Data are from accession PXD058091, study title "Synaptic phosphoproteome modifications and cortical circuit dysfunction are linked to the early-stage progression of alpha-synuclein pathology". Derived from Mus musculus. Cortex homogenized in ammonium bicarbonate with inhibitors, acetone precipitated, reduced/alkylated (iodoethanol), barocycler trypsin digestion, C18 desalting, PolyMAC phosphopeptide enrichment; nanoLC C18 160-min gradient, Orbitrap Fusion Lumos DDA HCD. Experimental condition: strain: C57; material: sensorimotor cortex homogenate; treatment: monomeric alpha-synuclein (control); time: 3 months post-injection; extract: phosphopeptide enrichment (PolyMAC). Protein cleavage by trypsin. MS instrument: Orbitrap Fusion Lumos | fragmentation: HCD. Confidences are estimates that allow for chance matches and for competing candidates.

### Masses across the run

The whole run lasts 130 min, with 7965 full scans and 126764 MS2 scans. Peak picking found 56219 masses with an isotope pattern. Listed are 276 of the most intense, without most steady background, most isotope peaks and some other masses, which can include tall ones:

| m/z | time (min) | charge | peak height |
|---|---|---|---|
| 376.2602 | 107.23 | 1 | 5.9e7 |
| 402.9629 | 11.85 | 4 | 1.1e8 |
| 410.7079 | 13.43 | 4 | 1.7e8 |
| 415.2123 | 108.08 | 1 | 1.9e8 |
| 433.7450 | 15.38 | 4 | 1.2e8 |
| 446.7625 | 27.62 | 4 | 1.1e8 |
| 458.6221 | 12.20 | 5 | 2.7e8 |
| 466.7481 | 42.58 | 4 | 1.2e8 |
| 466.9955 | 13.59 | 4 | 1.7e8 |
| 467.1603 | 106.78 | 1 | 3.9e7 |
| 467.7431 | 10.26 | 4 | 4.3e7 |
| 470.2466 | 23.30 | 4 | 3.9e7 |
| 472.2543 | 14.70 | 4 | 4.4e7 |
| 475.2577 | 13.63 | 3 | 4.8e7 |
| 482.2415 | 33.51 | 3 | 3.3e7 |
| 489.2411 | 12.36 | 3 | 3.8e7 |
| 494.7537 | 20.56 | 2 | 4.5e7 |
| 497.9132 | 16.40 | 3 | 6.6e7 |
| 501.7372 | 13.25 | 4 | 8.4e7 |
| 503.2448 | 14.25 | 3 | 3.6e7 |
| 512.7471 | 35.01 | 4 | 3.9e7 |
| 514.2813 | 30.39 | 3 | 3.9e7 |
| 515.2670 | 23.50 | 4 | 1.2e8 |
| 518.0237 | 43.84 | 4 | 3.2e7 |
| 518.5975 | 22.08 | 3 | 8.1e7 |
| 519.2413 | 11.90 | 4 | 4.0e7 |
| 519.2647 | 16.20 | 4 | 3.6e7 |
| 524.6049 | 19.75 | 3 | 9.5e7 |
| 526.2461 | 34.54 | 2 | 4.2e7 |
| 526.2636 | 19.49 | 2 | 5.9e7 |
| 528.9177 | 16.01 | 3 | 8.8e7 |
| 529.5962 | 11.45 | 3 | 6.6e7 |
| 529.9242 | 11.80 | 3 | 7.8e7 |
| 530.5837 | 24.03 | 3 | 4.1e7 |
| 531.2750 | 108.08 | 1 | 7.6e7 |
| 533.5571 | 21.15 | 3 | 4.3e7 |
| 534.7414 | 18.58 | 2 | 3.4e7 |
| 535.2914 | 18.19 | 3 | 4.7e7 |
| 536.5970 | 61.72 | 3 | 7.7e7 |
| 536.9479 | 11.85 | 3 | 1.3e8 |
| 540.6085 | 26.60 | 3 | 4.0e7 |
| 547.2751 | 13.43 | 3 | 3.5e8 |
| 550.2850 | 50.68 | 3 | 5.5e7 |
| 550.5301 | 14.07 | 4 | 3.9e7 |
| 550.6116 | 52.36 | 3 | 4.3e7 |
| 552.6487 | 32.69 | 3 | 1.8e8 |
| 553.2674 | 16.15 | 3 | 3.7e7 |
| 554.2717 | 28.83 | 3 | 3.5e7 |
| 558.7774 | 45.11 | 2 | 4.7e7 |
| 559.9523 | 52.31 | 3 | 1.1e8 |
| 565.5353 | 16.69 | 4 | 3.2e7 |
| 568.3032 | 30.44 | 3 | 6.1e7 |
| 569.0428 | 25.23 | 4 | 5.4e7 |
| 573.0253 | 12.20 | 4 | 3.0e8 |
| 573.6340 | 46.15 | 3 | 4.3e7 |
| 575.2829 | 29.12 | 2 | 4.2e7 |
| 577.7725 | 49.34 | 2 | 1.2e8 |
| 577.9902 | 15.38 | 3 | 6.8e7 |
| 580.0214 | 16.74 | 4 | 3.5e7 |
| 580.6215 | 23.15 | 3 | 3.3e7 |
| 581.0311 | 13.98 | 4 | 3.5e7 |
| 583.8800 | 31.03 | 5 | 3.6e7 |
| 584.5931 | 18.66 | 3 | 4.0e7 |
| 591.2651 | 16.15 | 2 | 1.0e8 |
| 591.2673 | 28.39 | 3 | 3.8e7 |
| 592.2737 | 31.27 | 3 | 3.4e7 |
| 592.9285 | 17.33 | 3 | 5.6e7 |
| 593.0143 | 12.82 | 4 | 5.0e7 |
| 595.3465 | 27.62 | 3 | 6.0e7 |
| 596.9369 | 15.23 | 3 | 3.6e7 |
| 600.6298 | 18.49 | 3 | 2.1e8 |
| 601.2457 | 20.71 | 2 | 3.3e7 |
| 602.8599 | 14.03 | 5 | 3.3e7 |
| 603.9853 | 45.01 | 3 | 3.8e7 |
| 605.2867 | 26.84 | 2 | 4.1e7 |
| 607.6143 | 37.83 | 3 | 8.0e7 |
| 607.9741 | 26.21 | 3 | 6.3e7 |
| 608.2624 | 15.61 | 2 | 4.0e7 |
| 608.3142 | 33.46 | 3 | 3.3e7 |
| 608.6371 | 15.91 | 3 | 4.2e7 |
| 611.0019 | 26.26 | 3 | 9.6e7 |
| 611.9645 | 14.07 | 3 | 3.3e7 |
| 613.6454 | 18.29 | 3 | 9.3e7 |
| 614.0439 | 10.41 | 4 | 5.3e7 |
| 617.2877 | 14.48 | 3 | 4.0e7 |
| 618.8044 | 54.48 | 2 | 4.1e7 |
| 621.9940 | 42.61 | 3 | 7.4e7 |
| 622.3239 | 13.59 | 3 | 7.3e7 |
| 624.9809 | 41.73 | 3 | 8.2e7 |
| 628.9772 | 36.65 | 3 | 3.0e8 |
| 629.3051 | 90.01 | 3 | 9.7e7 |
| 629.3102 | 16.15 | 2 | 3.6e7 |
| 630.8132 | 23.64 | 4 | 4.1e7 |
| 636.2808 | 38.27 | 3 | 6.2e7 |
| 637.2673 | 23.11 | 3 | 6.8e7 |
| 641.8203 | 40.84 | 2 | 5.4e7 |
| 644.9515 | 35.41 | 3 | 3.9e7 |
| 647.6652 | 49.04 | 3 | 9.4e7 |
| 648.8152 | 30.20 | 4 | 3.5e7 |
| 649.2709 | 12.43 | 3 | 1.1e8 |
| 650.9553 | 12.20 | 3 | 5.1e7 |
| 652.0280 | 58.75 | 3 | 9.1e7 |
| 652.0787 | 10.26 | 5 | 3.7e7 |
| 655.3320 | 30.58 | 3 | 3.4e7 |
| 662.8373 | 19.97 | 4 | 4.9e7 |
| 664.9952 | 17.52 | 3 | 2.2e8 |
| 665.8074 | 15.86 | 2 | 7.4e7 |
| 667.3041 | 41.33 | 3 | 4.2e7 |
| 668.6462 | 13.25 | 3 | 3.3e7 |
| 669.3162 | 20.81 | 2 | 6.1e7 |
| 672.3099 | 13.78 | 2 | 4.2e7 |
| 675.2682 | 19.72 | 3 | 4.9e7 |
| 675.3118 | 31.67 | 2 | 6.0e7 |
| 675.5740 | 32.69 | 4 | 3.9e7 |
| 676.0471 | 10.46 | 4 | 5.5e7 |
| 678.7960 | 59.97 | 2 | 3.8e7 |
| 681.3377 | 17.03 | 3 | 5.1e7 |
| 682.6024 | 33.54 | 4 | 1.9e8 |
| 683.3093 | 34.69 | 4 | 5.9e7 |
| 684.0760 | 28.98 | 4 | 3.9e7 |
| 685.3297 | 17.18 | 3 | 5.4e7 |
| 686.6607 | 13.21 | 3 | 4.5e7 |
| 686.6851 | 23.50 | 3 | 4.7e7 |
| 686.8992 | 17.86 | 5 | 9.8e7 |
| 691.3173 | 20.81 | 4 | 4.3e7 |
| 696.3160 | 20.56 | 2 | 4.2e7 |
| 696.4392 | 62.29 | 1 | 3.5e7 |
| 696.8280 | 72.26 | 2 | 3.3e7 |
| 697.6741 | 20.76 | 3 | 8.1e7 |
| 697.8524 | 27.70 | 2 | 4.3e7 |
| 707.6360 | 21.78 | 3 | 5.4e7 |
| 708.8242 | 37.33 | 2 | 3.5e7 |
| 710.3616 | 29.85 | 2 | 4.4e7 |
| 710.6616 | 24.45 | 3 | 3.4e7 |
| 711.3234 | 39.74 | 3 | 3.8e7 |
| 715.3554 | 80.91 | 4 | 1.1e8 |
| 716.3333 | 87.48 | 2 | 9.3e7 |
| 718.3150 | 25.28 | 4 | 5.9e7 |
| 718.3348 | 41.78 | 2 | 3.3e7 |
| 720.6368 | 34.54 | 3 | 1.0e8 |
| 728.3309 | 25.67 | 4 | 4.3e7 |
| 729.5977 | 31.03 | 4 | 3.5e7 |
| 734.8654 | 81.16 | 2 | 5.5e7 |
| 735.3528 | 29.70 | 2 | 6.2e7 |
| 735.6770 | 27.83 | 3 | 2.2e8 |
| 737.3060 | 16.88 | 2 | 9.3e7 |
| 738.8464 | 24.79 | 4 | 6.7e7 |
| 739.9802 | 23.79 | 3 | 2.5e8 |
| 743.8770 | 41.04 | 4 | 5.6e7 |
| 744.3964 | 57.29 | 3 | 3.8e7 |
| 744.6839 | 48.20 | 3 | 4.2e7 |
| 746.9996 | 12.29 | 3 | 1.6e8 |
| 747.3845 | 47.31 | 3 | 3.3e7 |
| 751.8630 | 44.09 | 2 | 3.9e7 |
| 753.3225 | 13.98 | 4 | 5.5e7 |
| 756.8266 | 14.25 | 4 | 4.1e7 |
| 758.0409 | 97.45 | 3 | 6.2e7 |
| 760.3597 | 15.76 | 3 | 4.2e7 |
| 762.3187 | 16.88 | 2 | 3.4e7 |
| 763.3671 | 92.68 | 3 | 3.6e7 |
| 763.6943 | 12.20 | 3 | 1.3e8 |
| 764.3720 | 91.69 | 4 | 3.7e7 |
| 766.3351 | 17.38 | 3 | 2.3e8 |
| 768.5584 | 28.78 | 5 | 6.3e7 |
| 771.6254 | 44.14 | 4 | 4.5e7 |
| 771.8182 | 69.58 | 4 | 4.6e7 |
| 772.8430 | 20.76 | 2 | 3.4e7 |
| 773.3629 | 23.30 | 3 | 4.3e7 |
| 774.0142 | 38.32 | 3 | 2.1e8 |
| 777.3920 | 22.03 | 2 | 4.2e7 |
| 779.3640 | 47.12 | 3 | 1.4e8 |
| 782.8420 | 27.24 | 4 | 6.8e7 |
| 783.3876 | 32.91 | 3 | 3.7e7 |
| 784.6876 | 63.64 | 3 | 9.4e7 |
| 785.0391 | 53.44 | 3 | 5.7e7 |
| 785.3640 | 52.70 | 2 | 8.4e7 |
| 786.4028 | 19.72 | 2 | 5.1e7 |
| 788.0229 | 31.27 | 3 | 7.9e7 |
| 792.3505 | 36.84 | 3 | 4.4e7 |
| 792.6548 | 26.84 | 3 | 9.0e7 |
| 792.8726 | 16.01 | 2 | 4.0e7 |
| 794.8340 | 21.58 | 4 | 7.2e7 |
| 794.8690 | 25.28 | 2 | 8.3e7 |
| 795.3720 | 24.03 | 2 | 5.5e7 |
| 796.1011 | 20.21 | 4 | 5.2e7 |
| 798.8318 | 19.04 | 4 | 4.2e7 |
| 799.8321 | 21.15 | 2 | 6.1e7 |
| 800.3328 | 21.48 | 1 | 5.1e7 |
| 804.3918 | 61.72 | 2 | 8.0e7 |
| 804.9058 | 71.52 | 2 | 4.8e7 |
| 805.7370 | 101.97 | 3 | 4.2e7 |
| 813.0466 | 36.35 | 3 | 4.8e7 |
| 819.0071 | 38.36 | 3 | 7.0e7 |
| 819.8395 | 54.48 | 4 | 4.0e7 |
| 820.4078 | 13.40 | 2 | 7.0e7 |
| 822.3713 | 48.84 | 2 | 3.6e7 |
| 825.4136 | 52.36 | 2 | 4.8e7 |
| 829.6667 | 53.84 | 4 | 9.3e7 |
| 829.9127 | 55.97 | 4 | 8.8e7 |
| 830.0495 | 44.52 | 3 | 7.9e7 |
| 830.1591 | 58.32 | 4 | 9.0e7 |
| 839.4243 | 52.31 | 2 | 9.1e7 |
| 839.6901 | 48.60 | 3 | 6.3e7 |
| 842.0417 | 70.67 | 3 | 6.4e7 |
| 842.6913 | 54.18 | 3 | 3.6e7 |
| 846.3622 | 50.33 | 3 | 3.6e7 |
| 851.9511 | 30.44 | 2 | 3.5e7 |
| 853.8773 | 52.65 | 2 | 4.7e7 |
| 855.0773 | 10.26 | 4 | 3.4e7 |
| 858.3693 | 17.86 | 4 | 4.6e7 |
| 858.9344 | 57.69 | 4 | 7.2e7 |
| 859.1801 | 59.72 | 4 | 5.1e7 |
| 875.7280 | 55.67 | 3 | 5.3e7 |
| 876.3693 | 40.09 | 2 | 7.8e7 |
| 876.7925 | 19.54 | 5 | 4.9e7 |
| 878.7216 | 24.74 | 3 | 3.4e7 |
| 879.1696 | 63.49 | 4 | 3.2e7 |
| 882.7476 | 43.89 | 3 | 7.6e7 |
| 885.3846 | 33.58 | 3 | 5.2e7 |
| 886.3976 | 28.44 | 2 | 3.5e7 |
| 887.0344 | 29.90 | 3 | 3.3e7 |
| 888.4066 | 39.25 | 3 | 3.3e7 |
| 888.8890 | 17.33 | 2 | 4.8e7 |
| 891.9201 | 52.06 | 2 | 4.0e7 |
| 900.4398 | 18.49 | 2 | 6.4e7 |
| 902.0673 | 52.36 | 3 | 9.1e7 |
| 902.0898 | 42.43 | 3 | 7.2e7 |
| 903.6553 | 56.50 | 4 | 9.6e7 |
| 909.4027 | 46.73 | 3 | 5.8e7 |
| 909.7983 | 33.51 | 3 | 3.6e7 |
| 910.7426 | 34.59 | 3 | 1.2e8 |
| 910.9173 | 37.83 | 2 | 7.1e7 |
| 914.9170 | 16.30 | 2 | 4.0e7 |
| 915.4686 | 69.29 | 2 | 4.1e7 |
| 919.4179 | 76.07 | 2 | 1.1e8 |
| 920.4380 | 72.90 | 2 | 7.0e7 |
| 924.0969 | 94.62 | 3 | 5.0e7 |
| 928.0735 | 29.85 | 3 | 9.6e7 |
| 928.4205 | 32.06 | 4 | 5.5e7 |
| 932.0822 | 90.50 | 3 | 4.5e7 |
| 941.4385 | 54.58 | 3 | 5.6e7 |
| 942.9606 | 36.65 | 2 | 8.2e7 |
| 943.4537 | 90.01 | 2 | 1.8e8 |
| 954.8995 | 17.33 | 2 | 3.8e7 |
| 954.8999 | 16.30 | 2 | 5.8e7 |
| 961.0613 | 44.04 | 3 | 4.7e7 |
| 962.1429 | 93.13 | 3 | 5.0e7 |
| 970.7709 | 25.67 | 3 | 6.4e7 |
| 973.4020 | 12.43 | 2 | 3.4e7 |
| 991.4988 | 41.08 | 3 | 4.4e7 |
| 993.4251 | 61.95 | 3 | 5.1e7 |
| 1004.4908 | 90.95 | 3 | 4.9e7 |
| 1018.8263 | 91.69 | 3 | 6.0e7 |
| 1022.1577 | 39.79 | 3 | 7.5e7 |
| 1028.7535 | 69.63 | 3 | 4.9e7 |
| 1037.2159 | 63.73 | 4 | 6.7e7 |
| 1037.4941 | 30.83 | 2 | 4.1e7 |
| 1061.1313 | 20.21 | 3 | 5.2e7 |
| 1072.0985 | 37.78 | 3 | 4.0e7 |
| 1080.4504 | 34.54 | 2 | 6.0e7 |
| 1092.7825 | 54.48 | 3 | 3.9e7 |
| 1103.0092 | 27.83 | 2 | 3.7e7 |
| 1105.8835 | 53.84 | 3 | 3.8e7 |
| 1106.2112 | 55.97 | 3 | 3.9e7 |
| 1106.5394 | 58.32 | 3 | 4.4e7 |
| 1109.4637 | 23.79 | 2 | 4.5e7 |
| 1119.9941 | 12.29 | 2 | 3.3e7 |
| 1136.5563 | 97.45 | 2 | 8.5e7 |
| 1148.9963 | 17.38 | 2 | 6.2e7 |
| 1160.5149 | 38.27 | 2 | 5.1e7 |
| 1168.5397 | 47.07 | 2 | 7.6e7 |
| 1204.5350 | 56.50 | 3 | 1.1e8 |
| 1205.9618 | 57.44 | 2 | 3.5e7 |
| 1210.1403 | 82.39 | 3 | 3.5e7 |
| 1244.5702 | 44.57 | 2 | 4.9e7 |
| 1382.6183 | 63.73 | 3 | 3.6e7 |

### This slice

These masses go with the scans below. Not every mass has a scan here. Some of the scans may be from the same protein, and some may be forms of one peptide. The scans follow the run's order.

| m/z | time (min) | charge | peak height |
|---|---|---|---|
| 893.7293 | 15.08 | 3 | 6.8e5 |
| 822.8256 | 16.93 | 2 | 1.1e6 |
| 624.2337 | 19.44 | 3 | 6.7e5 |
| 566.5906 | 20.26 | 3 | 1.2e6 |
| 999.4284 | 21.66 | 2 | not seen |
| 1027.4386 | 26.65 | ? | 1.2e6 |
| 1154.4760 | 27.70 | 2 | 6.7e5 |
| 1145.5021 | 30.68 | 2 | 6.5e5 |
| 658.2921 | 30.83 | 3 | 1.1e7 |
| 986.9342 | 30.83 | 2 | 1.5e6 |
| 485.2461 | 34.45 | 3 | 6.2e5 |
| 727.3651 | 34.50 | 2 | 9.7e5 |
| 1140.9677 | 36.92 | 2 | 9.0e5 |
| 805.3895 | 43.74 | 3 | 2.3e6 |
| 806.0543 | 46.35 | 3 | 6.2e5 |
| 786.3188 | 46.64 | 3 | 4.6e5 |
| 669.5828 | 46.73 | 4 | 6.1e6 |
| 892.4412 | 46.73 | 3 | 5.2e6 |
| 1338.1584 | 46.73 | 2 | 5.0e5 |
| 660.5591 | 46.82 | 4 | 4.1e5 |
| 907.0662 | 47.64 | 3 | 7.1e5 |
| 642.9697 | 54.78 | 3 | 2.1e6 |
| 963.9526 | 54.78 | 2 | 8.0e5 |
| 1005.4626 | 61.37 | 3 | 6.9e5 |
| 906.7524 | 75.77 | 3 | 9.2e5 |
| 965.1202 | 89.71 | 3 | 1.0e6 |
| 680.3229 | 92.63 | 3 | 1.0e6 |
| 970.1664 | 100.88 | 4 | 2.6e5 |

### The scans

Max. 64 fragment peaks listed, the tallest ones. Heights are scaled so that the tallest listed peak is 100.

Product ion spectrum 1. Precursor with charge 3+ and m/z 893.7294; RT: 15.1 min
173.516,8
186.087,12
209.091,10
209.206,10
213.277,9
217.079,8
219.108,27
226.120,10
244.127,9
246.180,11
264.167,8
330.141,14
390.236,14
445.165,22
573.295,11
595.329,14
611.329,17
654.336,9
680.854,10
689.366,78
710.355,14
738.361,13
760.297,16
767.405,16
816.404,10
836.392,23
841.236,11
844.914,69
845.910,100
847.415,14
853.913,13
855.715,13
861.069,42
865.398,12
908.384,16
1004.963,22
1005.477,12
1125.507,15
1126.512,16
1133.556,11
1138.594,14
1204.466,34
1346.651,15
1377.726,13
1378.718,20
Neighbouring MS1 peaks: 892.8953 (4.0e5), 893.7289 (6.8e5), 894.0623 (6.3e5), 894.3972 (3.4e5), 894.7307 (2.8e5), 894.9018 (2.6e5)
Putative peptide: SGGQDKGSQEDDPAASQRPPS[Phospho]NSGVK [leaning, 80%]; SGGQDKGSQEDDPAASQRPPSNS[Phospho]GVK [doubtful, 5%]; SGGQDKGSQEDDPAAS[Phospho]QRPPSNSGVK [doubtful, 5%]
Too few site-determining ions to place the modification firmly.
Peak annotations under the best match: 244.127 (y5-NH3++), 246.180 (y2), 330.141 (b4), 390.236 (y4), 445.165 (b5), 573.295 (y6-H3PO4), 611.329 (int PAASQR), 689.366 (y14-H3PO4++), 738.361 (y14++), 767.405 (y8-H3PO4), 861.069 (prec-H3PO4+++), 865.398 (y8), 1004.963 (b20++), 1126.512 (y22-H3PO4++), 1138.594 (y11-H3PO4), 1204.466 (b12), 1377.726 (y14-H3PO4), 1378.718 (y14-H3PO4 M+1)

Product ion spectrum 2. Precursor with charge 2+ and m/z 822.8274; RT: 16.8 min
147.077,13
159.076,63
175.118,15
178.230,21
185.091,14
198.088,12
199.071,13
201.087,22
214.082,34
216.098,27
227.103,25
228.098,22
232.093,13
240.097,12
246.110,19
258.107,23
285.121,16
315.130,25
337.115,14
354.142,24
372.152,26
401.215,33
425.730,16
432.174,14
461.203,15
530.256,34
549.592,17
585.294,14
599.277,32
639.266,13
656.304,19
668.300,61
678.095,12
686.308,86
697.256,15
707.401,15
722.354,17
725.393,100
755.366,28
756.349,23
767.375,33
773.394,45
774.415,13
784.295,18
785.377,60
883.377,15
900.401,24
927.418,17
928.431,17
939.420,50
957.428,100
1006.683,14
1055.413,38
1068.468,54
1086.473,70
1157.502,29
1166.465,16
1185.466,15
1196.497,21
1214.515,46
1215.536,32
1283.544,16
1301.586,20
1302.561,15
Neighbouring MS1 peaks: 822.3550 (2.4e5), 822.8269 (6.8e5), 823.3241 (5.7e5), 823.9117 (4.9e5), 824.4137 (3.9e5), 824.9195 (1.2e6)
Putative peptide: SASSGAEGDVSS[Phospho]EREP [fairly confident, 95%]
Peak annotations: 159.076 (b2), 198.088 (int SGA-H2O), 201.087 (int AE), 214.082 (int SSG-H2O), 216.098 (int SGA), 227.103 (y2-H2O), 228.098 (b3-H2O), 232.093 (int SSG), 240.097 (int GAE-H2O), 246.110 (b3), 258.107 (int GAE), 315.130 (b4-H2O), 372.152 (b5-H2O), 401.215 (y3), 461.203 (b6), 530.256 (y4), 599.277 (y5-H3PO4), 686.308 (y6-H3PO4), 697.256 (y5), 784.295 (y6), 785.377 (y7-H3PO4), 900.401 (y8-H3PO4), 957.428 (y9-H3PO4), 1055.413 (y9), 1086.473 (y10-H3PO4), 1157.502 (y11-H3PO4), 1214.515 (y12-H3PO4), 1301.586 (y13-H3PO4), 1302.561 (b14-H3PO4)

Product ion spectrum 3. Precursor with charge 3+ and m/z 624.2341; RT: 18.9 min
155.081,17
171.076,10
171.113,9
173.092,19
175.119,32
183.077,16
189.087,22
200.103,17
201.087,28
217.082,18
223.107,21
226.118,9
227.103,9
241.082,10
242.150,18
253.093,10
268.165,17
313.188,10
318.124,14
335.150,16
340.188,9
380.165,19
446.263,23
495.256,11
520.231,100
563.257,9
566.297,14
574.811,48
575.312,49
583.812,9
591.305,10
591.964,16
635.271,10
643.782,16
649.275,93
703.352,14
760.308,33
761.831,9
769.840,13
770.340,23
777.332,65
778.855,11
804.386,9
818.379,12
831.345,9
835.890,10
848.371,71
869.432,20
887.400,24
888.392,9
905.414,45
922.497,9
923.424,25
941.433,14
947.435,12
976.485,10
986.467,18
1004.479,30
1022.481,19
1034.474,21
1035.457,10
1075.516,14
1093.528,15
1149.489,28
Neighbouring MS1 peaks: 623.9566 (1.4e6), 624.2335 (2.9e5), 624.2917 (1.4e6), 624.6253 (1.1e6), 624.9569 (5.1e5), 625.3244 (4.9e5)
Putative peptide: SENSSTQS[Phospho]S[Phospho]PEMPTTK [doubtful, 25%]; SENSS[Phospho]TQSS[Phospho]PEMPTTK [doubtful, 5%]; SENSST[Phospho]QSS[Phospho]PEMPTTK [doubtful, 5%]; SENS[Phospho]STQSS[Phospho]PEMPTTK [doubtful, 5%]
Too few site-determining ions to place the modification firmly.
Peak annotations under the best match: 189.087 (a2), 217.082 (b2), 446.263 (y4)

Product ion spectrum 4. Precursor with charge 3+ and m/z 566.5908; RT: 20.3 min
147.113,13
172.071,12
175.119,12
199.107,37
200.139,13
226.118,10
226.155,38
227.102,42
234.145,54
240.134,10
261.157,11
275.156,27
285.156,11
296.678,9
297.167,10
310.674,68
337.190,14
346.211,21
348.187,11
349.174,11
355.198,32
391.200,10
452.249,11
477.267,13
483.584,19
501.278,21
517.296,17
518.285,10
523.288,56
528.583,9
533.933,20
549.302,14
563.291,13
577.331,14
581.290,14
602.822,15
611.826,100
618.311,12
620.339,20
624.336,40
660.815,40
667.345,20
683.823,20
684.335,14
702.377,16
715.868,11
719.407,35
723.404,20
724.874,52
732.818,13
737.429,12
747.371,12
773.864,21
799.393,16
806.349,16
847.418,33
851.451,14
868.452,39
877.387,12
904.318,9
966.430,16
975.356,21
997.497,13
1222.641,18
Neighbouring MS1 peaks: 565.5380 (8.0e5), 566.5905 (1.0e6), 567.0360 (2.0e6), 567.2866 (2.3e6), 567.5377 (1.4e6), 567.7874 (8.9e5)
Putative peptide: VGAHGS[Phospho]EEGAVFKDSK [confident, 99%]
Peak annotations: 147.113 (y1), 200.139 (a3), 234.145 (y2), 349.174 (y3), 391.200 (int FKD), 477.267 (y4), 533.933 (prec-H3PO4+++), 624.336 (y5), 683.823 (b14-H3PO4++), 723.404 (y6), 732.818 (b14++), 806.349 (b9-H3PO4), 877.387 (b10-H3PO4), 904.318 (b9), 975.356 (b10)

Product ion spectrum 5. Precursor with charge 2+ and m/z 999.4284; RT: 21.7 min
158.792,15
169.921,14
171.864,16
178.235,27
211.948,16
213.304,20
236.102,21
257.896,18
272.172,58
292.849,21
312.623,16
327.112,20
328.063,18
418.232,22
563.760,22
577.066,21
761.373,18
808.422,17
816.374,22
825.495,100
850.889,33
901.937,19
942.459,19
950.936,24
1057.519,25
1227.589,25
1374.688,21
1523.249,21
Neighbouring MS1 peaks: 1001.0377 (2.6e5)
Putative peptide: AQS[Phospho]PC[Carbamidomethyl]FGDDDPAKKEPR [fairly confident, 90%]
Peak annotations: 272.172 (y2), 816.374 (y14++), 825.495 (y7), 850.889 (y15-H3PO4++), 1227.589 (y11), 1374.688 (y12)

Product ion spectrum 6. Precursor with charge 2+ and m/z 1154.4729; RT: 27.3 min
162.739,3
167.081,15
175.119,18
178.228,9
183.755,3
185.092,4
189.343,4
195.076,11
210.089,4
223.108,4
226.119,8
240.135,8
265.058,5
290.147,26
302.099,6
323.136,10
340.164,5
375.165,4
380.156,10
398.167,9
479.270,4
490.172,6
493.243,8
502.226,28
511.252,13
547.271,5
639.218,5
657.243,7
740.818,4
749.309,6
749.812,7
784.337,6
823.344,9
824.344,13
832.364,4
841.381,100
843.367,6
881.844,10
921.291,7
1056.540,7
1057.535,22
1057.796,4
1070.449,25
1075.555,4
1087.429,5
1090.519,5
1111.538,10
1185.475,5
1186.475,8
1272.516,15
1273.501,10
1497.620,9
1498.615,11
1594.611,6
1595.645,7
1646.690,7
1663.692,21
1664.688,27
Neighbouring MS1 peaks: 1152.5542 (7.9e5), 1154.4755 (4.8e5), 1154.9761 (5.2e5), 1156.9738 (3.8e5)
Putative peptide: GSTTSIPS[Phospho]PQSDGGDPNQPDDR [fairly confident, 90%]
Peak annotations: 175.119 (y1), 226.119 (int PQ), 265.058 (int PS[Phospho]), 290.147 (y2), 340.164 (int PNQ), 490.172 (int PS[Phospho]PQ), 502.226 (y4), 547.271 (b6), 749.309 (y14++), 749.812 (y14++ M+1), 841.381 (y7), 1070.449 (y10), 1185.475 (y11), 1186.475 (y11 M+1), 1272.516 (y12), 1497.620 (y14), 1498.615 (y14 M+1), 1663.692 (y16-H3PO4), 1664.688 (y16-H3PO4 M+1)

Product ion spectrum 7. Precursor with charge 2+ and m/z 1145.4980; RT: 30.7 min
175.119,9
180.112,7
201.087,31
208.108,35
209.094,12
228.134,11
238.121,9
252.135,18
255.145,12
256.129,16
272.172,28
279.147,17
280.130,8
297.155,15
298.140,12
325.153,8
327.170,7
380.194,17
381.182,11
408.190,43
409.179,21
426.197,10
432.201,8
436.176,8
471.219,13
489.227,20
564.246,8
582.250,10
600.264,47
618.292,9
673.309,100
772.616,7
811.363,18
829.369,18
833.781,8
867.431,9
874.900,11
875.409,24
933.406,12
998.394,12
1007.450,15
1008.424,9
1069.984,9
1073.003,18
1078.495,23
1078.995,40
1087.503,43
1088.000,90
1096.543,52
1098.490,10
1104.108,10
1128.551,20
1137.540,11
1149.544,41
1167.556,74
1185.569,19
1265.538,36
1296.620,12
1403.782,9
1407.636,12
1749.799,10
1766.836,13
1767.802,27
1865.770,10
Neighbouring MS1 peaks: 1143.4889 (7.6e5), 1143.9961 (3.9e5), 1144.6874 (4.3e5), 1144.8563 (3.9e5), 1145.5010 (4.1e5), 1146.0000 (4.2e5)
Putative peptide: QPAEPGTSQEPGLASS[Phospho]PSGC[Carbamidomethyl]PR [leaning, 75%]; QPAEPGTSQEPGLAS[Phospho]SPSGC[Carbamidomethyl]PR [doubtful, 20%]
Too few site-determining ions to place the modification firmly.
Peak annotations under the best match: 175.119 (y1), 201.087 (int AE), 208.108 (b2-H2O), 209.094 (b2-NH3), 238.121 (int PGT-H2O), 255.145 (y2-NH3), 256.129 (int PGT), 272.172 (y2), 279.147 (b3-H2O), 280.130 (b3-NH3), 297.155 (b3), 298.140 (int PAE), 408.190 (b4-H2O), 426.197 (b4), 432.201 (y3), 471.219 (int PGTSQ), 489.227 (y4), 600.264 (int PGTSQE), 673.309 (y6), 829.369 (y8-H3PO4), 1007.450 (b10-H2O), 1008.424 (b10-NH3), 1167.556 (y12-H3PO4), 1265.538 (y12)

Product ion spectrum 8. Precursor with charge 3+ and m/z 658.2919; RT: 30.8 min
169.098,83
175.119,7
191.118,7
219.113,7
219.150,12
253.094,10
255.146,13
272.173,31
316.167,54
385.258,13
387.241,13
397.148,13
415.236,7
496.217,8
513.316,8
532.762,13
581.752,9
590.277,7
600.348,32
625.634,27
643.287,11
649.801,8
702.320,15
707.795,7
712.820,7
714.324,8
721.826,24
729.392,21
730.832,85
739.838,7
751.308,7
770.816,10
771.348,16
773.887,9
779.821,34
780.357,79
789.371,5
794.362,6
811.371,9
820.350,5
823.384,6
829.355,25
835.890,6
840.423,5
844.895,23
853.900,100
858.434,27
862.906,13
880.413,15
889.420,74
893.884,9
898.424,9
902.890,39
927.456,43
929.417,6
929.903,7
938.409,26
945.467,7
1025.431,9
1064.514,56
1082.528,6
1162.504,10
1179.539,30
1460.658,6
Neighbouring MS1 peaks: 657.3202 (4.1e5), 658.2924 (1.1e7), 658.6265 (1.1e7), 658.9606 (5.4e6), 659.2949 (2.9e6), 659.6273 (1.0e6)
Putative peptide: PAFVGSHDHS[Phospho]EESQLPR [confident, 99%]
Peak annotations: 169.098 (b2), 175.119 (y1), 191.118 (int AF-CO), 219.113 (int AF), 253.094 (int HD), 255.146 (y2-NH3), 272.173 (y2), 316.167 (b3), 385.258 (y3), 387.241 (a4), 397.148 (int GSHD), 415.236 (b4), 513.316 (y4), 532.762 (y9-H3PO4++), 581.752 (y9++), 590.277 (y10-H3PO4++), 600.348 (y5), 625.634 (prec-H3PO4+++), 702.320 (y12-H3PO4++), 707.795 (y11++), 729.392 (y6), 730.832 (y13-H3PO4++), 751.308 (y12++), 770.816 (y13-H2O++), 779.821 (y13++), 811.371 (b8), 820.350 (y14-H2O++), 829.355 (y14++), 840.423 (y7-H2O), 853.900 (y15-H3PO4++), 858.434 (y7), 889.420 (y16-H3PO4++), 893.884 (y15-H2O++), 902.890 (y15++), 927.456 (y8-H3PO4), 929.903 (y16-NH3++), 938.409 (y16++), 1025.431 (y8), 1064.514 (y9-H3PO4), 1179.539 (y10-H3PO4), 1460.658 (y13-H3PO4)

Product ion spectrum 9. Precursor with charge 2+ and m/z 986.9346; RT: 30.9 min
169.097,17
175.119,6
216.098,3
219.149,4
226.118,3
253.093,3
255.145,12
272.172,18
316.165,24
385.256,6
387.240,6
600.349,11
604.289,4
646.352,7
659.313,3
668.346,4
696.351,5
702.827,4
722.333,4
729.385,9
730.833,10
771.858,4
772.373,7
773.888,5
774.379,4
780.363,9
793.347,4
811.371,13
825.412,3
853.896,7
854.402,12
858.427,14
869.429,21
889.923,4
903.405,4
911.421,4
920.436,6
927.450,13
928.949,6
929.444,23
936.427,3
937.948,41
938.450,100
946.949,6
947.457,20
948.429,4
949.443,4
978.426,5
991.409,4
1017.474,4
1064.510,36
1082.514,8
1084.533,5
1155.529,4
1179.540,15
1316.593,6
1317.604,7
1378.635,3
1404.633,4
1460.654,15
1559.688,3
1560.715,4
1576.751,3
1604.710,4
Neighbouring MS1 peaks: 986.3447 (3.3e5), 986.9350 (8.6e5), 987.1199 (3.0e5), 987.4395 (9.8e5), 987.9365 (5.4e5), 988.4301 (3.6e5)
Same neutral mass as scan 8, in a different charge state and at about the same time. Shared peaks include scan 8's b3, b8, y1, y2, y3, y5, y6 and y7.
Putative peptide: PAFVGSHDHS[Phospho]EESQLPR [confident, 99%]
Peak annotations: 169.097 (b2), 175.119 (y1), 216.098 (int SQ), 253.093 (int HD), 255.145 (y2-NH3), 272.172 (y2), 316.165 (b3), 385.256 (y3), 600.349 (y5), 668.346 (a7), 696.351 (b7), 729.385 (y6), 730.833 (y13-H3PO4++), 780.363 (y14-H3PO4++), 811.371 (b8), 853.896 (y15-H3PO4++), 854.402 (y15-H3PO4++ M+1), 858.427 (y7), 920.436 (a9), 927.450 (y8-H3PO4), 937.948 (prec-H3PO4++), 948.429 (b9), 978.426 (prec-NH3++), 1064.510 (y9-H3PO4), 1179.540 (y10-H3PO4), 1316.593 (y11-H3PO4), 1317.604 (y11-H3PO4 M+1), 1460.654 (y13-H3PO4)

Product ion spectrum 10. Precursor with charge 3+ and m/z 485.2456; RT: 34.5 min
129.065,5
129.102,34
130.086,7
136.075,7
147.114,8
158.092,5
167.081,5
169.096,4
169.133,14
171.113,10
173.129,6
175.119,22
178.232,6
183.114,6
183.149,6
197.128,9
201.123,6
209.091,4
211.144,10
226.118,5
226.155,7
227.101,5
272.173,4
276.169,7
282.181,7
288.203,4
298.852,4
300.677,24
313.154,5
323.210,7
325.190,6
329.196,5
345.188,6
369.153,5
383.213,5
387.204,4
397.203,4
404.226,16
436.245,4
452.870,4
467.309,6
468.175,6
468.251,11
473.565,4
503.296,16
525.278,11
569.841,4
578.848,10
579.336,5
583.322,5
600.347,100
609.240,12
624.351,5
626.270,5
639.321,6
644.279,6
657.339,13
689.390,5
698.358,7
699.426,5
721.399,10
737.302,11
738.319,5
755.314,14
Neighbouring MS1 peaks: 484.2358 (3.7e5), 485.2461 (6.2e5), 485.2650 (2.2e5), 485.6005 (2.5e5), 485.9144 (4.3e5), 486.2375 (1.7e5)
Putative peptide: KFS[Phospho]PSQVPVQTR [confident, 98%]
Peak annotations: 158.092 (y1-NH3), 169.133 (int VP-CO), 175.119 (y1), 197.128 (int VP), 276.169 (b2), 300.677 (y5++), 313.154 (int PSQ), 325.190 (int QVP), 345.188 (b3-H3PO4), 369.153 (b6-H2O++), 387.204 (y3-NH3), 404.226 (y3), 503.296 (y4), 583.322 (y5-NH3), 600.347 (y5), 609.240 (b5-H2O), 657.339 (b6-H3PO4), 737.302 (b6-H2O), 755.314 (b6)

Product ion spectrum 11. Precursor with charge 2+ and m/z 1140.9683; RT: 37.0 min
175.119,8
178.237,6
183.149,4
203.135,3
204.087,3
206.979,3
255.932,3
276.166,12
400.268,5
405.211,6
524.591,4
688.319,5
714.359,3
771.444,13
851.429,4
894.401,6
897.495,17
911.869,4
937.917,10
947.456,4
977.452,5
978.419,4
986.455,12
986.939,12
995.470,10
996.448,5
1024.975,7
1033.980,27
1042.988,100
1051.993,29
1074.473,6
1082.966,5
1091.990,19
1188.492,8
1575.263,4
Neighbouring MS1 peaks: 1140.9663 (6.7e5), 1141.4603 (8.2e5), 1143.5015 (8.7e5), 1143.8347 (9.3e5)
Putative peptide: LPSSSSEMGS[Phospho]QDGS[Phospho]PLRETR [tentative, 55%]; LPS[Phospho]SSSEMGSQDGS[Phospho]PLRETR [doubtful, 10%]; LPSS[Phospho]SSEMGSQDGS[Phospho]PLRETR [doubtful, 10%]; LPSSS[Phospho]SEMGSQDGS[Phospho]PLRETR [doubtful, 10%]
Too few site-determining ions to place the modification firmly.
Peak annotations under the best match: 175.119 (y1), 183.149 (a2), 276.166 (y2), 405.211 (y3), 688.319 (b7), 771.444 (y6), 897.495 (y8-H3PO4), 977.452 (y8-H2O), 995.470 (y8), 1091.990 (prec-H3PO4++), 1188.492 (b12-H3PO4)

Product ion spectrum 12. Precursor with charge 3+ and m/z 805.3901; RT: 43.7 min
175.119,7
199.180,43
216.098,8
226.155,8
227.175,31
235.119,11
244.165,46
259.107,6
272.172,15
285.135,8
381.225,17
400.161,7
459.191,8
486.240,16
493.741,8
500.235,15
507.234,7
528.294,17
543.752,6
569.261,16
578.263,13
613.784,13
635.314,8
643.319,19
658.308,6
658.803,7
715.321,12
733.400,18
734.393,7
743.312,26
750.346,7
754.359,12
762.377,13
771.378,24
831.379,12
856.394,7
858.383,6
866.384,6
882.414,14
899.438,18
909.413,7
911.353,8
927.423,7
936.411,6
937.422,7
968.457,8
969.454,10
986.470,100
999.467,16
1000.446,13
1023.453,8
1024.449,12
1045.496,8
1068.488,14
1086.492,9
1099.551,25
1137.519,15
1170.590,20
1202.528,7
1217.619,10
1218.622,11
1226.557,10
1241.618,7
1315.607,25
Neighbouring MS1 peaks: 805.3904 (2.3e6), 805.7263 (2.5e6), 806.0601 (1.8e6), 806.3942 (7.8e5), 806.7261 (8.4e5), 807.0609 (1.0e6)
Putative peptide: IIVNSHS[Phospho]PASSAAISQQDFHPK [leaning, 75%]; IIVNS[Phospho]HSPASSAAISQQDFHPK [doubtful, 20%]
Too few site-determining ions to place the modification firmly.
Peak annotations under the best match: 199.180 (a2), 216.098 (int SQ), 226.155 (y2-H2O), 227.175 (b2), 235.119 (int HP), 244.165 (y2), 285.135 (int FH), 381.225 (y3), 400.161 (int DFH), 493.741 (y8++), 500.235 (b9++), 528.294 (y4), 543.752 (b10++), 578.263 (b11-H2O++), 613.784 (b12-H2O++), 643.319 (y5), 658.308 (b13++), 733.400 (b7-H3PO4), 754.359 (y6-NH3), 771.378 (y6), 831.379 (b7), 882.414 (y7-NH3), 899.438 (y7), 968.457 (y8-H2O), 969.454 (y8-H2O M+1), 986.470 (y8), 999.467 (b9), 1045.496 (y20-H3PO4++), 1068.488 (b10-H2O), 1086.492 (b10), 1099.551 (y9), 1170.590 (y10), 1217.619 (b13-H3PO4), 1218.622 (b13-H3PO4 M+1), 1226.557 (b12-H2O), 1241.618 (y11), 1315.607 (b13)

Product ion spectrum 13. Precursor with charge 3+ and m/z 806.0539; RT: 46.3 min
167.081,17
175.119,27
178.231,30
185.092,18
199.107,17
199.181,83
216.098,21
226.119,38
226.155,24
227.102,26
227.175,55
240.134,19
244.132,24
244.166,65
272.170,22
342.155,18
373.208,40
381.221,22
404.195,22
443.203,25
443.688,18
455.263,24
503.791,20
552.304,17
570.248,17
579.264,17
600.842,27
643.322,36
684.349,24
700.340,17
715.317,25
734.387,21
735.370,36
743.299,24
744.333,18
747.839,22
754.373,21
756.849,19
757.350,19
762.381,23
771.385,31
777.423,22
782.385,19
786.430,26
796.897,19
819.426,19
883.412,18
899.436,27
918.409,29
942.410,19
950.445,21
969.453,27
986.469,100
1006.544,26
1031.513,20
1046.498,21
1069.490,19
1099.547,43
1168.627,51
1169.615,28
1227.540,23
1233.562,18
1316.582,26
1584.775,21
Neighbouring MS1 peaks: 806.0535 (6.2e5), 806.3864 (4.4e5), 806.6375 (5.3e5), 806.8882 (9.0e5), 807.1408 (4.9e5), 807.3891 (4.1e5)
Putative peptide: IIVN[Deamidated]SHSPASS[Phospho]AAISQQDFHPK with an M+1 precursor [fairly confident, 85%]
Peak annotations: 199.181 (a2), 226.155 (y2-H2O), 227.175 (b2), 244.166 (y2), 381.221 (y3), 643.322 (y5), 734.387 (b7-H2O), 735.370 (b7-NH3), 771.385 (y6), 899.436 (y7), 969.453 (y8-NH3), 986.469 (y8), 1099.547 (y9), 1227.540 (b12-H2O), 1316.582 (b13)

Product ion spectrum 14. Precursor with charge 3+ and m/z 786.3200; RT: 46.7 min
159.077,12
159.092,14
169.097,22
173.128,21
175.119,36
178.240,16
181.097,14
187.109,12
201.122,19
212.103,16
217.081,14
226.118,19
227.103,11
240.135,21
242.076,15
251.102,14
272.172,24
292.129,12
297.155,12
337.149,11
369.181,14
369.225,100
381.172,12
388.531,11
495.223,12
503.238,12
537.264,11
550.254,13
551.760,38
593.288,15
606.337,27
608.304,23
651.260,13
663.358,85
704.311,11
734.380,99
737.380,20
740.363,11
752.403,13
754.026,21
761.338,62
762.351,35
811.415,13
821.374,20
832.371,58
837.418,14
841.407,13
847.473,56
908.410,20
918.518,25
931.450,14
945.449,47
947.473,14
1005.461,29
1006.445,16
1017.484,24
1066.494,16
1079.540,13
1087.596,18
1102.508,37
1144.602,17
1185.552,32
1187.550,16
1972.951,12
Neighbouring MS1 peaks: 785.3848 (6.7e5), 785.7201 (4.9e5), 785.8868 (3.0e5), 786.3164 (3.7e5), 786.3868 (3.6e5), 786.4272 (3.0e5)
Putative peptide: GSDYSWSYQT[Phospho]PPSSPSSSNSR [tentative, 45%]; GSDYSWS[Phospho]YQTPPSSPSSSNSR [doubtful, 10%]; GSDYS[Phospho]WSYQTPPSSPSSSNSR [doubtful, 10%]; GSDYSWSY[Phospho]QTPPSSPSSSNSR [doubtful, 10%]
Too few site-determining ions to place the modification firmly.
Peak annotations under the best match: 159.092 (immonium W), 175.119 (y1), 242.076 (b3-H2O), 503.238 (y10++), 550.254 (y5), 551.760 (y11++), 821.374 (y8), 908.410 (y9), 1005.461 (y10), 1102.508 (y11), 1185.552 (y12-H3PO4)

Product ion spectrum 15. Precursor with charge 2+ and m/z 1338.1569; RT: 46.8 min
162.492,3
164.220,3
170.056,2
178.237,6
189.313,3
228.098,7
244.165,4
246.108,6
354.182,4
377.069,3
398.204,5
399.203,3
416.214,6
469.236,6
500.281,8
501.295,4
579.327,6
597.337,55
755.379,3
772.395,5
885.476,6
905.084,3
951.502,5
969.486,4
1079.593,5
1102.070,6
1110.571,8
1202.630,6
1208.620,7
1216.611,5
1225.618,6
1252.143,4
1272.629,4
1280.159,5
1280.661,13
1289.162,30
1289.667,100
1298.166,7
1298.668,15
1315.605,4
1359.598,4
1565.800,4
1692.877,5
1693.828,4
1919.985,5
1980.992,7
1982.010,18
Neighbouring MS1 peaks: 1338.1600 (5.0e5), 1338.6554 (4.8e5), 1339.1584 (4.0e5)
Putative peptide: SSAIGIENIQEVQEKRES[Phospho]PPAGQK [fairly confident, 90%]
Peak annotations: 228.098 (b3-H2O), 246.108 (b3), 398.204 (b5-H2O), 416.214 (b5), 500.281 (y5), 597.337 (y6), 772.395 (b8), 885.476 (b9), 951.502 (y9-H3PO4), 1079.593 (y10-H3PO4), 1208.620 (y11-H3PO4), 1289.162 (prec-H3PO4++), 1692.877 (y15-H3PO4), 1919.985 (y17-H3PO4), 1980.992 (b18-H3PO4)

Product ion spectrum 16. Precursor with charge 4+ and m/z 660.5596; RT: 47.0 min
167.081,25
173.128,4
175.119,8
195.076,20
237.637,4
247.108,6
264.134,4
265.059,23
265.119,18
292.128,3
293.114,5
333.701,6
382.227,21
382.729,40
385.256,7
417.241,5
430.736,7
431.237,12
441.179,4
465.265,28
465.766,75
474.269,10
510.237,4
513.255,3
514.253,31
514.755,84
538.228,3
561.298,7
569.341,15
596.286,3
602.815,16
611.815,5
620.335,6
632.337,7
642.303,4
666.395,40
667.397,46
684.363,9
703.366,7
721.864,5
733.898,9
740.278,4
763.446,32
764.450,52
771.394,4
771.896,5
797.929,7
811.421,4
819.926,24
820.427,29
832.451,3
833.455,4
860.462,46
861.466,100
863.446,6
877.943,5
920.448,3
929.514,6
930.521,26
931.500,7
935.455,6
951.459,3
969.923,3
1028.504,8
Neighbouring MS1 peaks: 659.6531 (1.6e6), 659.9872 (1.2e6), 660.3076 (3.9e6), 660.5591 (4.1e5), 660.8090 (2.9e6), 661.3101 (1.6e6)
Putative peptide: T[Phospho]RSWESSSPVDRPELEAASPTTR [tentative, 55%]; TRS[Phospho]WESSSPVDRPELEAASPTTR [doubtful, 30%]
Too few site-determining ions to place the modification firmly.
Peak annotations under the best match: 175.119 (y1), 237.637 (y4++), 474.269 (y4), 513.255 (b4-H3PO4), 561.298 (y5), 632.337 (y6), 642.303 (b5-H3PO4), 703.366 (y7), 721.864 (y13++), 740.278 (b5), 771.394 (y14++), 771.896 (y14++ M+1), 811.421 (y15-NH3++), 819.926 (y15++), 820.427 (y15++ M+1), 863.446 (y16++)

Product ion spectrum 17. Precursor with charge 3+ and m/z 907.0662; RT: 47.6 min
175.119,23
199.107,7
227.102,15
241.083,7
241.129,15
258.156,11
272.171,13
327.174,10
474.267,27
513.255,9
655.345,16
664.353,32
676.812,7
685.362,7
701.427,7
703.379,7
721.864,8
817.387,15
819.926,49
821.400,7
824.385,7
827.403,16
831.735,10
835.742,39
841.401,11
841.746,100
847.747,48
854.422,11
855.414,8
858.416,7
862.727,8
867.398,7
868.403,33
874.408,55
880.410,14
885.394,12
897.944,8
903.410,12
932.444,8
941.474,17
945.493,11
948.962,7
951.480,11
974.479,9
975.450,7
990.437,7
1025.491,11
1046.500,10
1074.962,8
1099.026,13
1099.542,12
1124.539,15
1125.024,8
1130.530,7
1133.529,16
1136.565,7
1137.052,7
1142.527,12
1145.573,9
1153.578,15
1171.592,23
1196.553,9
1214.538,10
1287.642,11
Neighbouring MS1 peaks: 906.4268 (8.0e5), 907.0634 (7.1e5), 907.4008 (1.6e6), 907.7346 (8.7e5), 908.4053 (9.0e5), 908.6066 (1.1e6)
Putative peptide: TRS[Phospho]WESSS[Phospho]PVDRPELEAASPTTR [fairly confident, 90%]
Peak annotations: 175.119 (y1), 241.129 (b2-NH3), 258.156 (b2), 327.174 (b3-H3PO4), 474.267 (y4), 513.255 (b4-H3PO4), 655.345 (y12-H2O++), 664.353 (y12++), 685.362 (y7-H2O), 703.379 (y7), 721.864 (y13++), 819.926 (y15++), 874.408 (prec-H3PO4+++), 897.944 (y17-H3PO4++), 941.474 (y18-H3PO4++), 945.493 (y9), 1099.026 (y20-H3PO4++), 1153.578 (y11-H2O), 1171.592 (y11)

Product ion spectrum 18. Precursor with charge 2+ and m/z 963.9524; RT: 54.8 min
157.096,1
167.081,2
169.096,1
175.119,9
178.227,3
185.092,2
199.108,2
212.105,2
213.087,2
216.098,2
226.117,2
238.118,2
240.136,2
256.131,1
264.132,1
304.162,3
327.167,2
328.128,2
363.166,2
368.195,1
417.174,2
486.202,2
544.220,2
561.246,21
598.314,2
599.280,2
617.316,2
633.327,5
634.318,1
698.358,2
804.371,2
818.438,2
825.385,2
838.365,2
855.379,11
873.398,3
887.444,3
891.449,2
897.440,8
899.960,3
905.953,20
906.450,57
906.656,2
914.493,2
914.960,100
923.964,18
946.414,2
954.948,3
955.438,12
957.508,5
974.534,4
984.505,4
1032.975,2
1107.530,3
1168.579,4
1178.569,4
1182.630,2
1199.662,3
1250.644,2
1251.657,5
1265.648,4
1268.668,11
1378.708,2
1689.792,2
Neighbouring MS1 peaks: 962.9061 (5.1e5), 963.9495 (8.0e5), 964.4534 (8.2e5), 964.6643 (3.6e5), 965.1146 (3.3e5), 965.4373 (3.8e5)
Putative peptide: QSFASLALRPQS[Phospho]PC[Carbamidomethyl]ER [confident, 99%]
Peak annotations: 175.119 (y1), 216.098 (b2), 226.117 (int PQ), 304.162 (y2), 363.166 (b3), 417.174 (b4-NH3), 544.220 (y4-NH3), 561.246 (y4), 634.318 (b6), 698.358 (y12-H3PO4++), 818.438 (b8), 855.379 (y7-H3PO4), 914.960 (prec-H3PO4++), 954.948 (prec-H2O++), 955.438 (prec-NH3++), 957.508 (b9-NH3), 974.534 (b9), 1182.630 (b11-NH3), 1199.662 (b11), 1268.668 (b12-H3PO4)

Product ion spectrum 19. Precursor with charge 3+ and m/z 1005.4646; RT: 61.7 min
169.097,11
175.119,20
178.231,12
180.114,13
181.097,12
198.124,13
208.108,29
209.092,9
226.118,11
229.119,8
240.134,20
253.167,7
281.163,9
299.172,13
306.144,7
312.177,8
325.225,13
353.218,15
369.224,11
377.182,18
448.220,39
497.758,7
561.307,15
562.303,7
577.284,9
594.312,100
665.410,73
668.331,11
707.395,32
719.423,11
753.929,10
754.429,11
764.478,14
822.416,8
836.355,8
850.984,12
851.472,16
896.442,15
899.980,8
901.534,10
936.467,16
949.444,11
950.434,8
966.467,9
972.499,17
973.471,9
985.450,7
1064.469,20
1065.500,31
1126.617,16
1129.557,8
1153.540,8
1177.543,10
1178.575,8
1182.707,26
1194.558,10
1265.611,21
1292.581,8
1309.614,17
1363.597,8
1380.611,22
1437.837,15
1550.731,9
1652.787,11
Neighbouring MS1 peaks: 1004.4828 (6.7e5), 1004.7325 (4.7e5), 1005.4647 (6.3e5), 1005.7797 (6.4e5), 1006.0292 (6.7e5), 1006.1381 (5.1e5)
Putative peptide: KST[Phospho]PPSSAIDIDATGLDAEENDIPANHR [tentative, 45%]; KS[Phospho]TPPSSAIDIDATGLDAEENDIPANHR [tentative, 45%]; KSTPPS[Phospho]SAIDIDATGLDAEENDIPANHR [doubtful, 5%]
Too few site-determining ions to place the modification firmly.
Peak annotations under the best match: 169.097 (int PA), 175.119 (y1), 198.124 (b2-H2O), 229.119 (int ID), 299.172 (b3-H3PO4), 312.177 (y2), 577.284 (y5-NH3), 594.312 (y5), 707.395 (y6), 822.416 (y7), 836.355 (b8), 851.472 (b9-H3PO4), 936.467 (y8), 949.444 (b9), 1064.469 (b10), 1065.500 (y9), 1177.543 (b11), 1194.558 (y10), 1265.611 (y11), 1292.581 (b12), 1309.614 (y25++), 1363.597 (b13), 1380.611 (y12), 1550.731 (y14)

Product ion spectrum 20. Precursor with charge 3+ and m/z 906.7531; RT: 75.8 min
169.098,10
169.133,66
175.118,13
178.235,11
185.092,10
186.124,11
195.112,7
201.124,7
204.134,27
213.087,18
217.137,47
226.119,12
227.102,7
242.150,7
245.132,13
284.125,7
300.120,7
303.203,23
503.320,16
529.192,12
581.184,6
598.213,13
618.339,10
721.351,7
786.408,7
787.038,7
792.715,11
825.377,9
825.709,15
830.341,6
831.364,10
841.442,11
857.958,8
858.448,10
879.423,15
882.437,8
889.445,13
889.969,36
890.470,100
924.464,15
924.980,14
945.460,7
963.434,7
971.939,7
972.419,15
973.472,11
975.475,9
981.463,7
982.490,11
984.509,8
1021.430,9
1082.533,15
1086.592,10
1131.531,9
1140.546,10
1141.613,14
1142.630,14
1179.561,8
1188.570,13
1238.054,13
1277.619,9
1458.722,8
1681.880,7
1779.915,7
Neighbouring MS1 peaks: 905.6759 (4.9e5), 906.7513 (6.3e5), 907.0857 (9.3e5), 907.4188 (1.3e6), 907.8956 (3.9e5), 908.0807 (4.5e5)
Putative peptide: IMPDSNDS[Phospho]PPAEREPGEVVDSLVGK [fairly confident, 90%]
Peak annotations: 186.124 (y2-H2O), 204.134 (y2), 217.137 (a2), 245.132 (b2), 284.125 (int EPG), 300.120 (int PDS), 303.203 (y3), 503.320 (y5), 529.192 (int PDSND), 618.339 (y6), 825.377 (y23+++), 825.709 (y23+++ M+1), 841.442 (y16++), 889.969 (y17++), 973.472 (y18++), 1082.533 (y21-H3PO4++), 1131.531 (y21++), 1188.570 (y23-H3PO4++), 1681.880 (y16)

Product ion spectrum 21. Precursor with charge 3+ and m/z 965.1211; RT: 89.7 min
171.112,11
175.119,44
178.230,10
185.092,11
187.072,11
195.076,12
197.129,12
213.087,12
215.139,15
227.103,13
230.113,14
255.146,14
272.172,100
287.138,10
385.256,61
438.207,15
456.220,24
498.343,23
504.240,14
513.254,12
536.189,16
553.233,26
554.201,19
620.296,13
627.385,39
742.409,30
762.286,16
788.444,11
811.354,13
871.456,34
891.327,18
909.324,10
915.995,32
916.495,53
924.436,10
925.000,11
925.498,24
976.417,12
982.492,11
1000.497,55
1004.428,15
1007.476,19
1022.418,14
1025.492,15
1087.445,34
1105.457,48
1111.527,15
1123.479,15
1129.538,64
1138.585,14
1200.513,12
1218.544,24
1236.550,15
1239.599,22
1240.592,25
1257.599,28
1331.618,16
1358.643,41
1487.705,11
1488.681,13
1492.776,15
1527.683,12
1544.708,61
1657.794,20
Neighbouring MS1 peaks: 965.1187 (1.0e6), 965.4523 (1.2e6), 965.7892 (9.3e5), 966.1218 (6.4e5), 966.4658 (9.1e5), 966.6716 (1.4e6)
Putative peptide: ES[Phospho]RTPEELTILGETQEEEDEILPR [tentative, 60%]; ESRT[Phospho]PEELTILGETQEEEDEILPR [doubtful, 35%]
Too few site-determining ions to place the modification firmly.
Peak annotations under the best match: 171.112 (int LG), 175.119 (y1), 187.072 (int GE), 197.129 (int LT-H2O), 215.139 (int LT), 227.103 (int PE), 230.113 (int TQ), 255.146 (y2-NH3), 272.172 (y2), 385.256 (y3), 456.220 (b4-H3PO4), 498.343 (y4), 513.254 (b9-H3PO4++), 536.189 (b4-H2O), 553.233 (b9-H2O++), 554.201 (b4), 620.296 (y10-H2O++), 627.385 (y5), 742.409 (y6), 762.286 (b6-H2O), 811.354 (b7-H3PO4), 871.456 (y7), 891.327 (b7-H2O), 924.436 (b8-H3PO4), 982.492 (y8-H2O), 1000.497 (y8), 1022.418 (b8), 1025.492 (b9-H3PO4), 1105.457 (b9-H2O), 1111.527 (y9-H2O), 1123.479 (b9), 1129.538 (y9), 1138.585 (b10-H3PO4), 1218.544 (b10-H2O), 1236.550 (b10), 1239.599 (y10-H2O), 1240.592 (y10-H2O M+1), 1257.599 (y10), 1331.618 (b11-H2O), 1358.643 (y11), 1527.683 (y13-NH3), 1544.708 (y13), 1657.794 (y14)

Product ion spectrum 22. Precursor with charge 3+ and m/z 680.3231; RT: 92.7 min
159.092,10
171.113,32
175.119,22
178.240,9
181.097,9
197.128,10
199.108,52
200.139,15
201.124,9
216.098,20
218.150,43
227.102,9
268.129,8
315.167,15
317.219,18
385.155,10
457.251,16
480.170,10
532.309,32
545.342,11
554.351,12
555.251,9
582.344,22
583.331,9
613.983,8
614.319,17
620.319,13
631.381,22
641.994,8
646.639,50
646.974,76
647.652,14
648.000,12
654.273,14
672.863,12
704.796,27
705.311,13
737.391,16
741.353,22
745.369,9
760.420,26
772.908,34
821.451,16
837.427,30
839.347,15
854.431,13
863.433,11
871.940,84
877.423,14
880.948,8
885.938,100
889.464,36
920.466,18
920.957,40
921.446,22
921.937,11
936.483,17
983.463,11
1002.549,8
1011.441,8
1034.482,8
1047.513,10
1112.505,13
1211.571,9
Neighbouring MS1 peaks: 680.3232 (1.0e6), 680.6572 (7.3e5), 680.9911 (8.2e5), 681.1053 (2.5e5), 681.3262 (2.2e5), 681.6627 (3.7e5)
Putative peptide: TPS[Phospho]EAERWLEEVSQVAK [fairly confident, 90%]; T[Phospho]PSEAERWLEEVSQVAK [doubtful, 5%]
Too few site-determining ions to place the modification firmly.
Peak annotations under the best match: 159.092 (immonium W), 171.113 (a2), 181.097 (b2-H2O), 199.108 (b2), 200.139 (y2-H2O), 201.124 (y2-NH3), 216.098 (int SQ), 218.150 (y2), 268.129 (b3-H3PO4), 315.167 (int VSQ), 317.219 (y3), 532.309 (y5), 631.381 (y6), 646.639 (y16+++), 646.974 (y16+++ M+1), 672.863 (y11++), 704.796 (b11++), 737.391 (y12++), 760.420 (y7), 772.908 (y13++), 837.427 (y14++), 871.940 (y15-H3PO4++), 889.464 (y8), 920.466 (y16-H3PO4++), 1002.549 (y9)

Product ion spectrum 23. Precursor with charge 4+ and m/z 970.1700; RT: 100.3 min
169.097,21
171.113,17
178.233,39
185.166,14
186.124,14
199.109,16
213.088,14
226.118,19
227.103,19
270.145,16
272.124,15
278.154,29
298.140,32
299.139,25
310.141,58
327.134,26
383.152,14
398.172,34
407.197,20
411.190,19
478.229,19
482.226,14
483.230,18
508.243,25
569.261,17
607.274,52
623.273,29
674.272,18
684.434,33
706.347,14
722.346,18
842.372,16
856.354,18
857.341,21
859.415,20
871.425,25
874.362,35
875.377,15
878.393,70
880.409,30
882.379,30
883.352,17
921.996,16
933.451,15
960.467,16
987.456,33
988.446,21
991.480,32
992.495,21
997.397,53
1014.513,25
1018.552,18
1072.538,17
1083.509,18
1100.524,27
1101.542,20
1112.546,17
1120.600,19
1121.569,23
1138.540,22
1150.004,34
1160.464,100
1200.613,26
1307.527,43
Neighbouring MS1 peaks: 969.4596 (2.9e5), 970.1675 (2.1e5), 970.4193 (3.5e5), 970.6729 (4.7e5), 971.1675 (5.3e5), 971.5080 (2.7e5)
Putative peptide: QGLEAMDEILSS[Phospho]PEPPDPAEVGDLFYDC[Carbamidomethyl]VDTEMK [leaning, 75%]; QGLEAMDEILS[Phospho]SPEPPDPAEVGDLFYDC[Carbamidomethyl]VDTEMK [doubtful, 15%]
Too few site-determining ions to place the modification firmly.
Peak annotations under the best match: 272.124 (int VGD), 278.154 (y2), 298.140 (int PAE), 310.141 (int PPD), 407.197 (y3), 411.190 (b4-NH3), 478.229 (int PPDPA), 482.226 (b5-NH3), 508.243 (y4), 569.261 (int PAEVGD), 607.274 (int PPDPAE), 623.273 (y5), 722.346 (y6), 856.354 (b8-H2O), 857.341 (b8-NH3), 874.362 (b8), 882.379 (y7), 987.456 (b9), 997.397 (y8), 1072.538 (a10), 1083.509 (b10-NH3), 1100.524 (b10), 1160.464 (y9), 1307.527 (y10)

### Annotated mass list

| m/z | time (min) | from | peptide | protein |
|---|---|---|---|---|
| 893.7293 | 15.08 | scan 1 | SGGQDKGSQEDDPAASQRPPS[Phospho]NSGVK (site uncertain) | Tcf20 |
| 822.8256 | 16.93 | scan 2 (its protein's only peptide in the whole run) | SASSGAEGDVSS[Phospho]EREP | Dtd1 (rests on one peptide) |
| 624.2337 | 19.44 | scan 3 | SENSSTQS[Phospho]S[Phospho]PEMPTTK (only a guess) | Rap1gap, if the peptide is right |
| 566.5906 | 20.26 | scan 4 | VGAHGS[Phospho]EEGAVFKDSK | Ckap4 |
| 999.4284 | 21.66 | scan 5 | AQS[Phospho]PC[Carbamidomethyl]FGDDDPAKKEPR | Scrn1 |
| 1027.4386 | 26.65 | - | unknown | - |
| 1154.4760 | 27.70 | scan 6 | GSTTSIPS[Phospho]PQSDGGDPNQPDDR | Mb21d2 |
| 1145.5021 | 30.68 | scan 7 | QPAEPGTSQEPGLASS[Phospho]PSGC[Carbamidomethyl]PR (site uncertain) | Abca2 |
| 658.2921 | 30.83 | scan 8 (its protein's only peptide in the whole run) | PAFVGSHDHS[Phospho]EESQLPR | Dkk3 (rests on one peptide) |
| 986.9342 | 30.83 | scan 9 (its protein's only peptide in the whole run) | PAFVGSHDHS[Phospho]EESQLPR | Dkk3 (rests on one peptide) |
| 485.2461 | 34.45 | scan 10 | KFS[Phospho]PSQVPVQTR | Camsap3 |
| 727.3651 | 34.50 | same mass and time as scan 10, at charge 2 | KFS[Phospho]PSQVPVQTR | Camsap3 |
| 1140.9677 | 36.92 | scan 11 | LPSSSSEMGS[Phospho]QDGS[Phospho]PLRETR (uncertain) | Ggt7, if the peptide is right |
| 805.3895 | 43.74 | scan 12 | IIVNSHS[Phospho]PASSAAISQQDFHPK (site uncertain) | Usp24 |
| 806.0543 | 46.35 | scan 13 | IIVN[Deamidated]SHSPASS[Phospho]AAISQQDFHPK with an M+1 precursor | Usp24 |
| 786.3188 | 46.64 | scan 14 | GSDYSWSYQT[Phospho]PPSSPSSSNSR (only a guess) | Mtss2, if the peptide is right |
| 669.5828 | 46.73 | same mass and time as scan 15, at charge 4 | SSAIGIENIQEVQEKRES[Phospho]PPAGQK | Rap1gap |
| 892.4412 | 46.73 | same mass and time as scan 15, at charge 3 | SSAIGIENIQEVQEKRES[Phospho]PPAGQK | Rap1gap |
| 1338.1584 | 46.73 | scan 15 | SSAIGIENIQEVQEKRES[Phospho]PPAGQK | Rap1gap |
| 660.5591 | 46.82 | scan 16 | T[Phospho]RSWESSSPVDRPELEAASPTTR (site uncertain) | Zc3hc1 |
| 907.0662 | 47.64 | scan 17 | TRS[Phospho]WESSS[Phospho]PVDRPELEAASPTTR | Zc3hc1 |
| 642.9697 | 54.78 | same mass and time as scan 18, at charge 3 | QSFASLALRPQS[Phospho]PC[Carbamidomethyl]ER | Ank3 |
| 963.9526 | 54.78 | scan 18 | QSFASLALRPQS[Phospho]PC[Carbamidomethyl]ER | Ank3 |
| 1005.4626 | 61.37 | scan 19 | KST[Phospho]PPSSAIDIDATGLDAEENDIPANHR (site uncertain) | Cacnb2 |
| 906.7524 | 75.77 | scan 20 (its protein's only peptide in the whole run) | IMPDSNDS[Phospho]PPAEREPGEVVDSLVGK | Spin1 (rests on one peptide) |
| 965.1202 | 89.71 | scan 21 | ES[Phospho]RTPEELTILGETQEEEDEILPR (site uncertain) | Clcn6 |
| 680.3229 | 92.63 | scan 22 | TPS[Phospho]EAERWLEEVSQVAK (site uncertain) | Numbl |
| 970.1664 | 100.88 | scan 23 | QGLEAMDEILSS[Phospho]PEPPDPAEVGDLFYDC[Carbamidomethyl]VDTEMK (site uncertain) | Scrn1 |

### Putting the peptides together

- Scans 5 and 23: 2 peptides of Secernin-1 (Scrn1, Q9CZC8). These scans cover residues 320-336 and 378-411 of its 414 residues.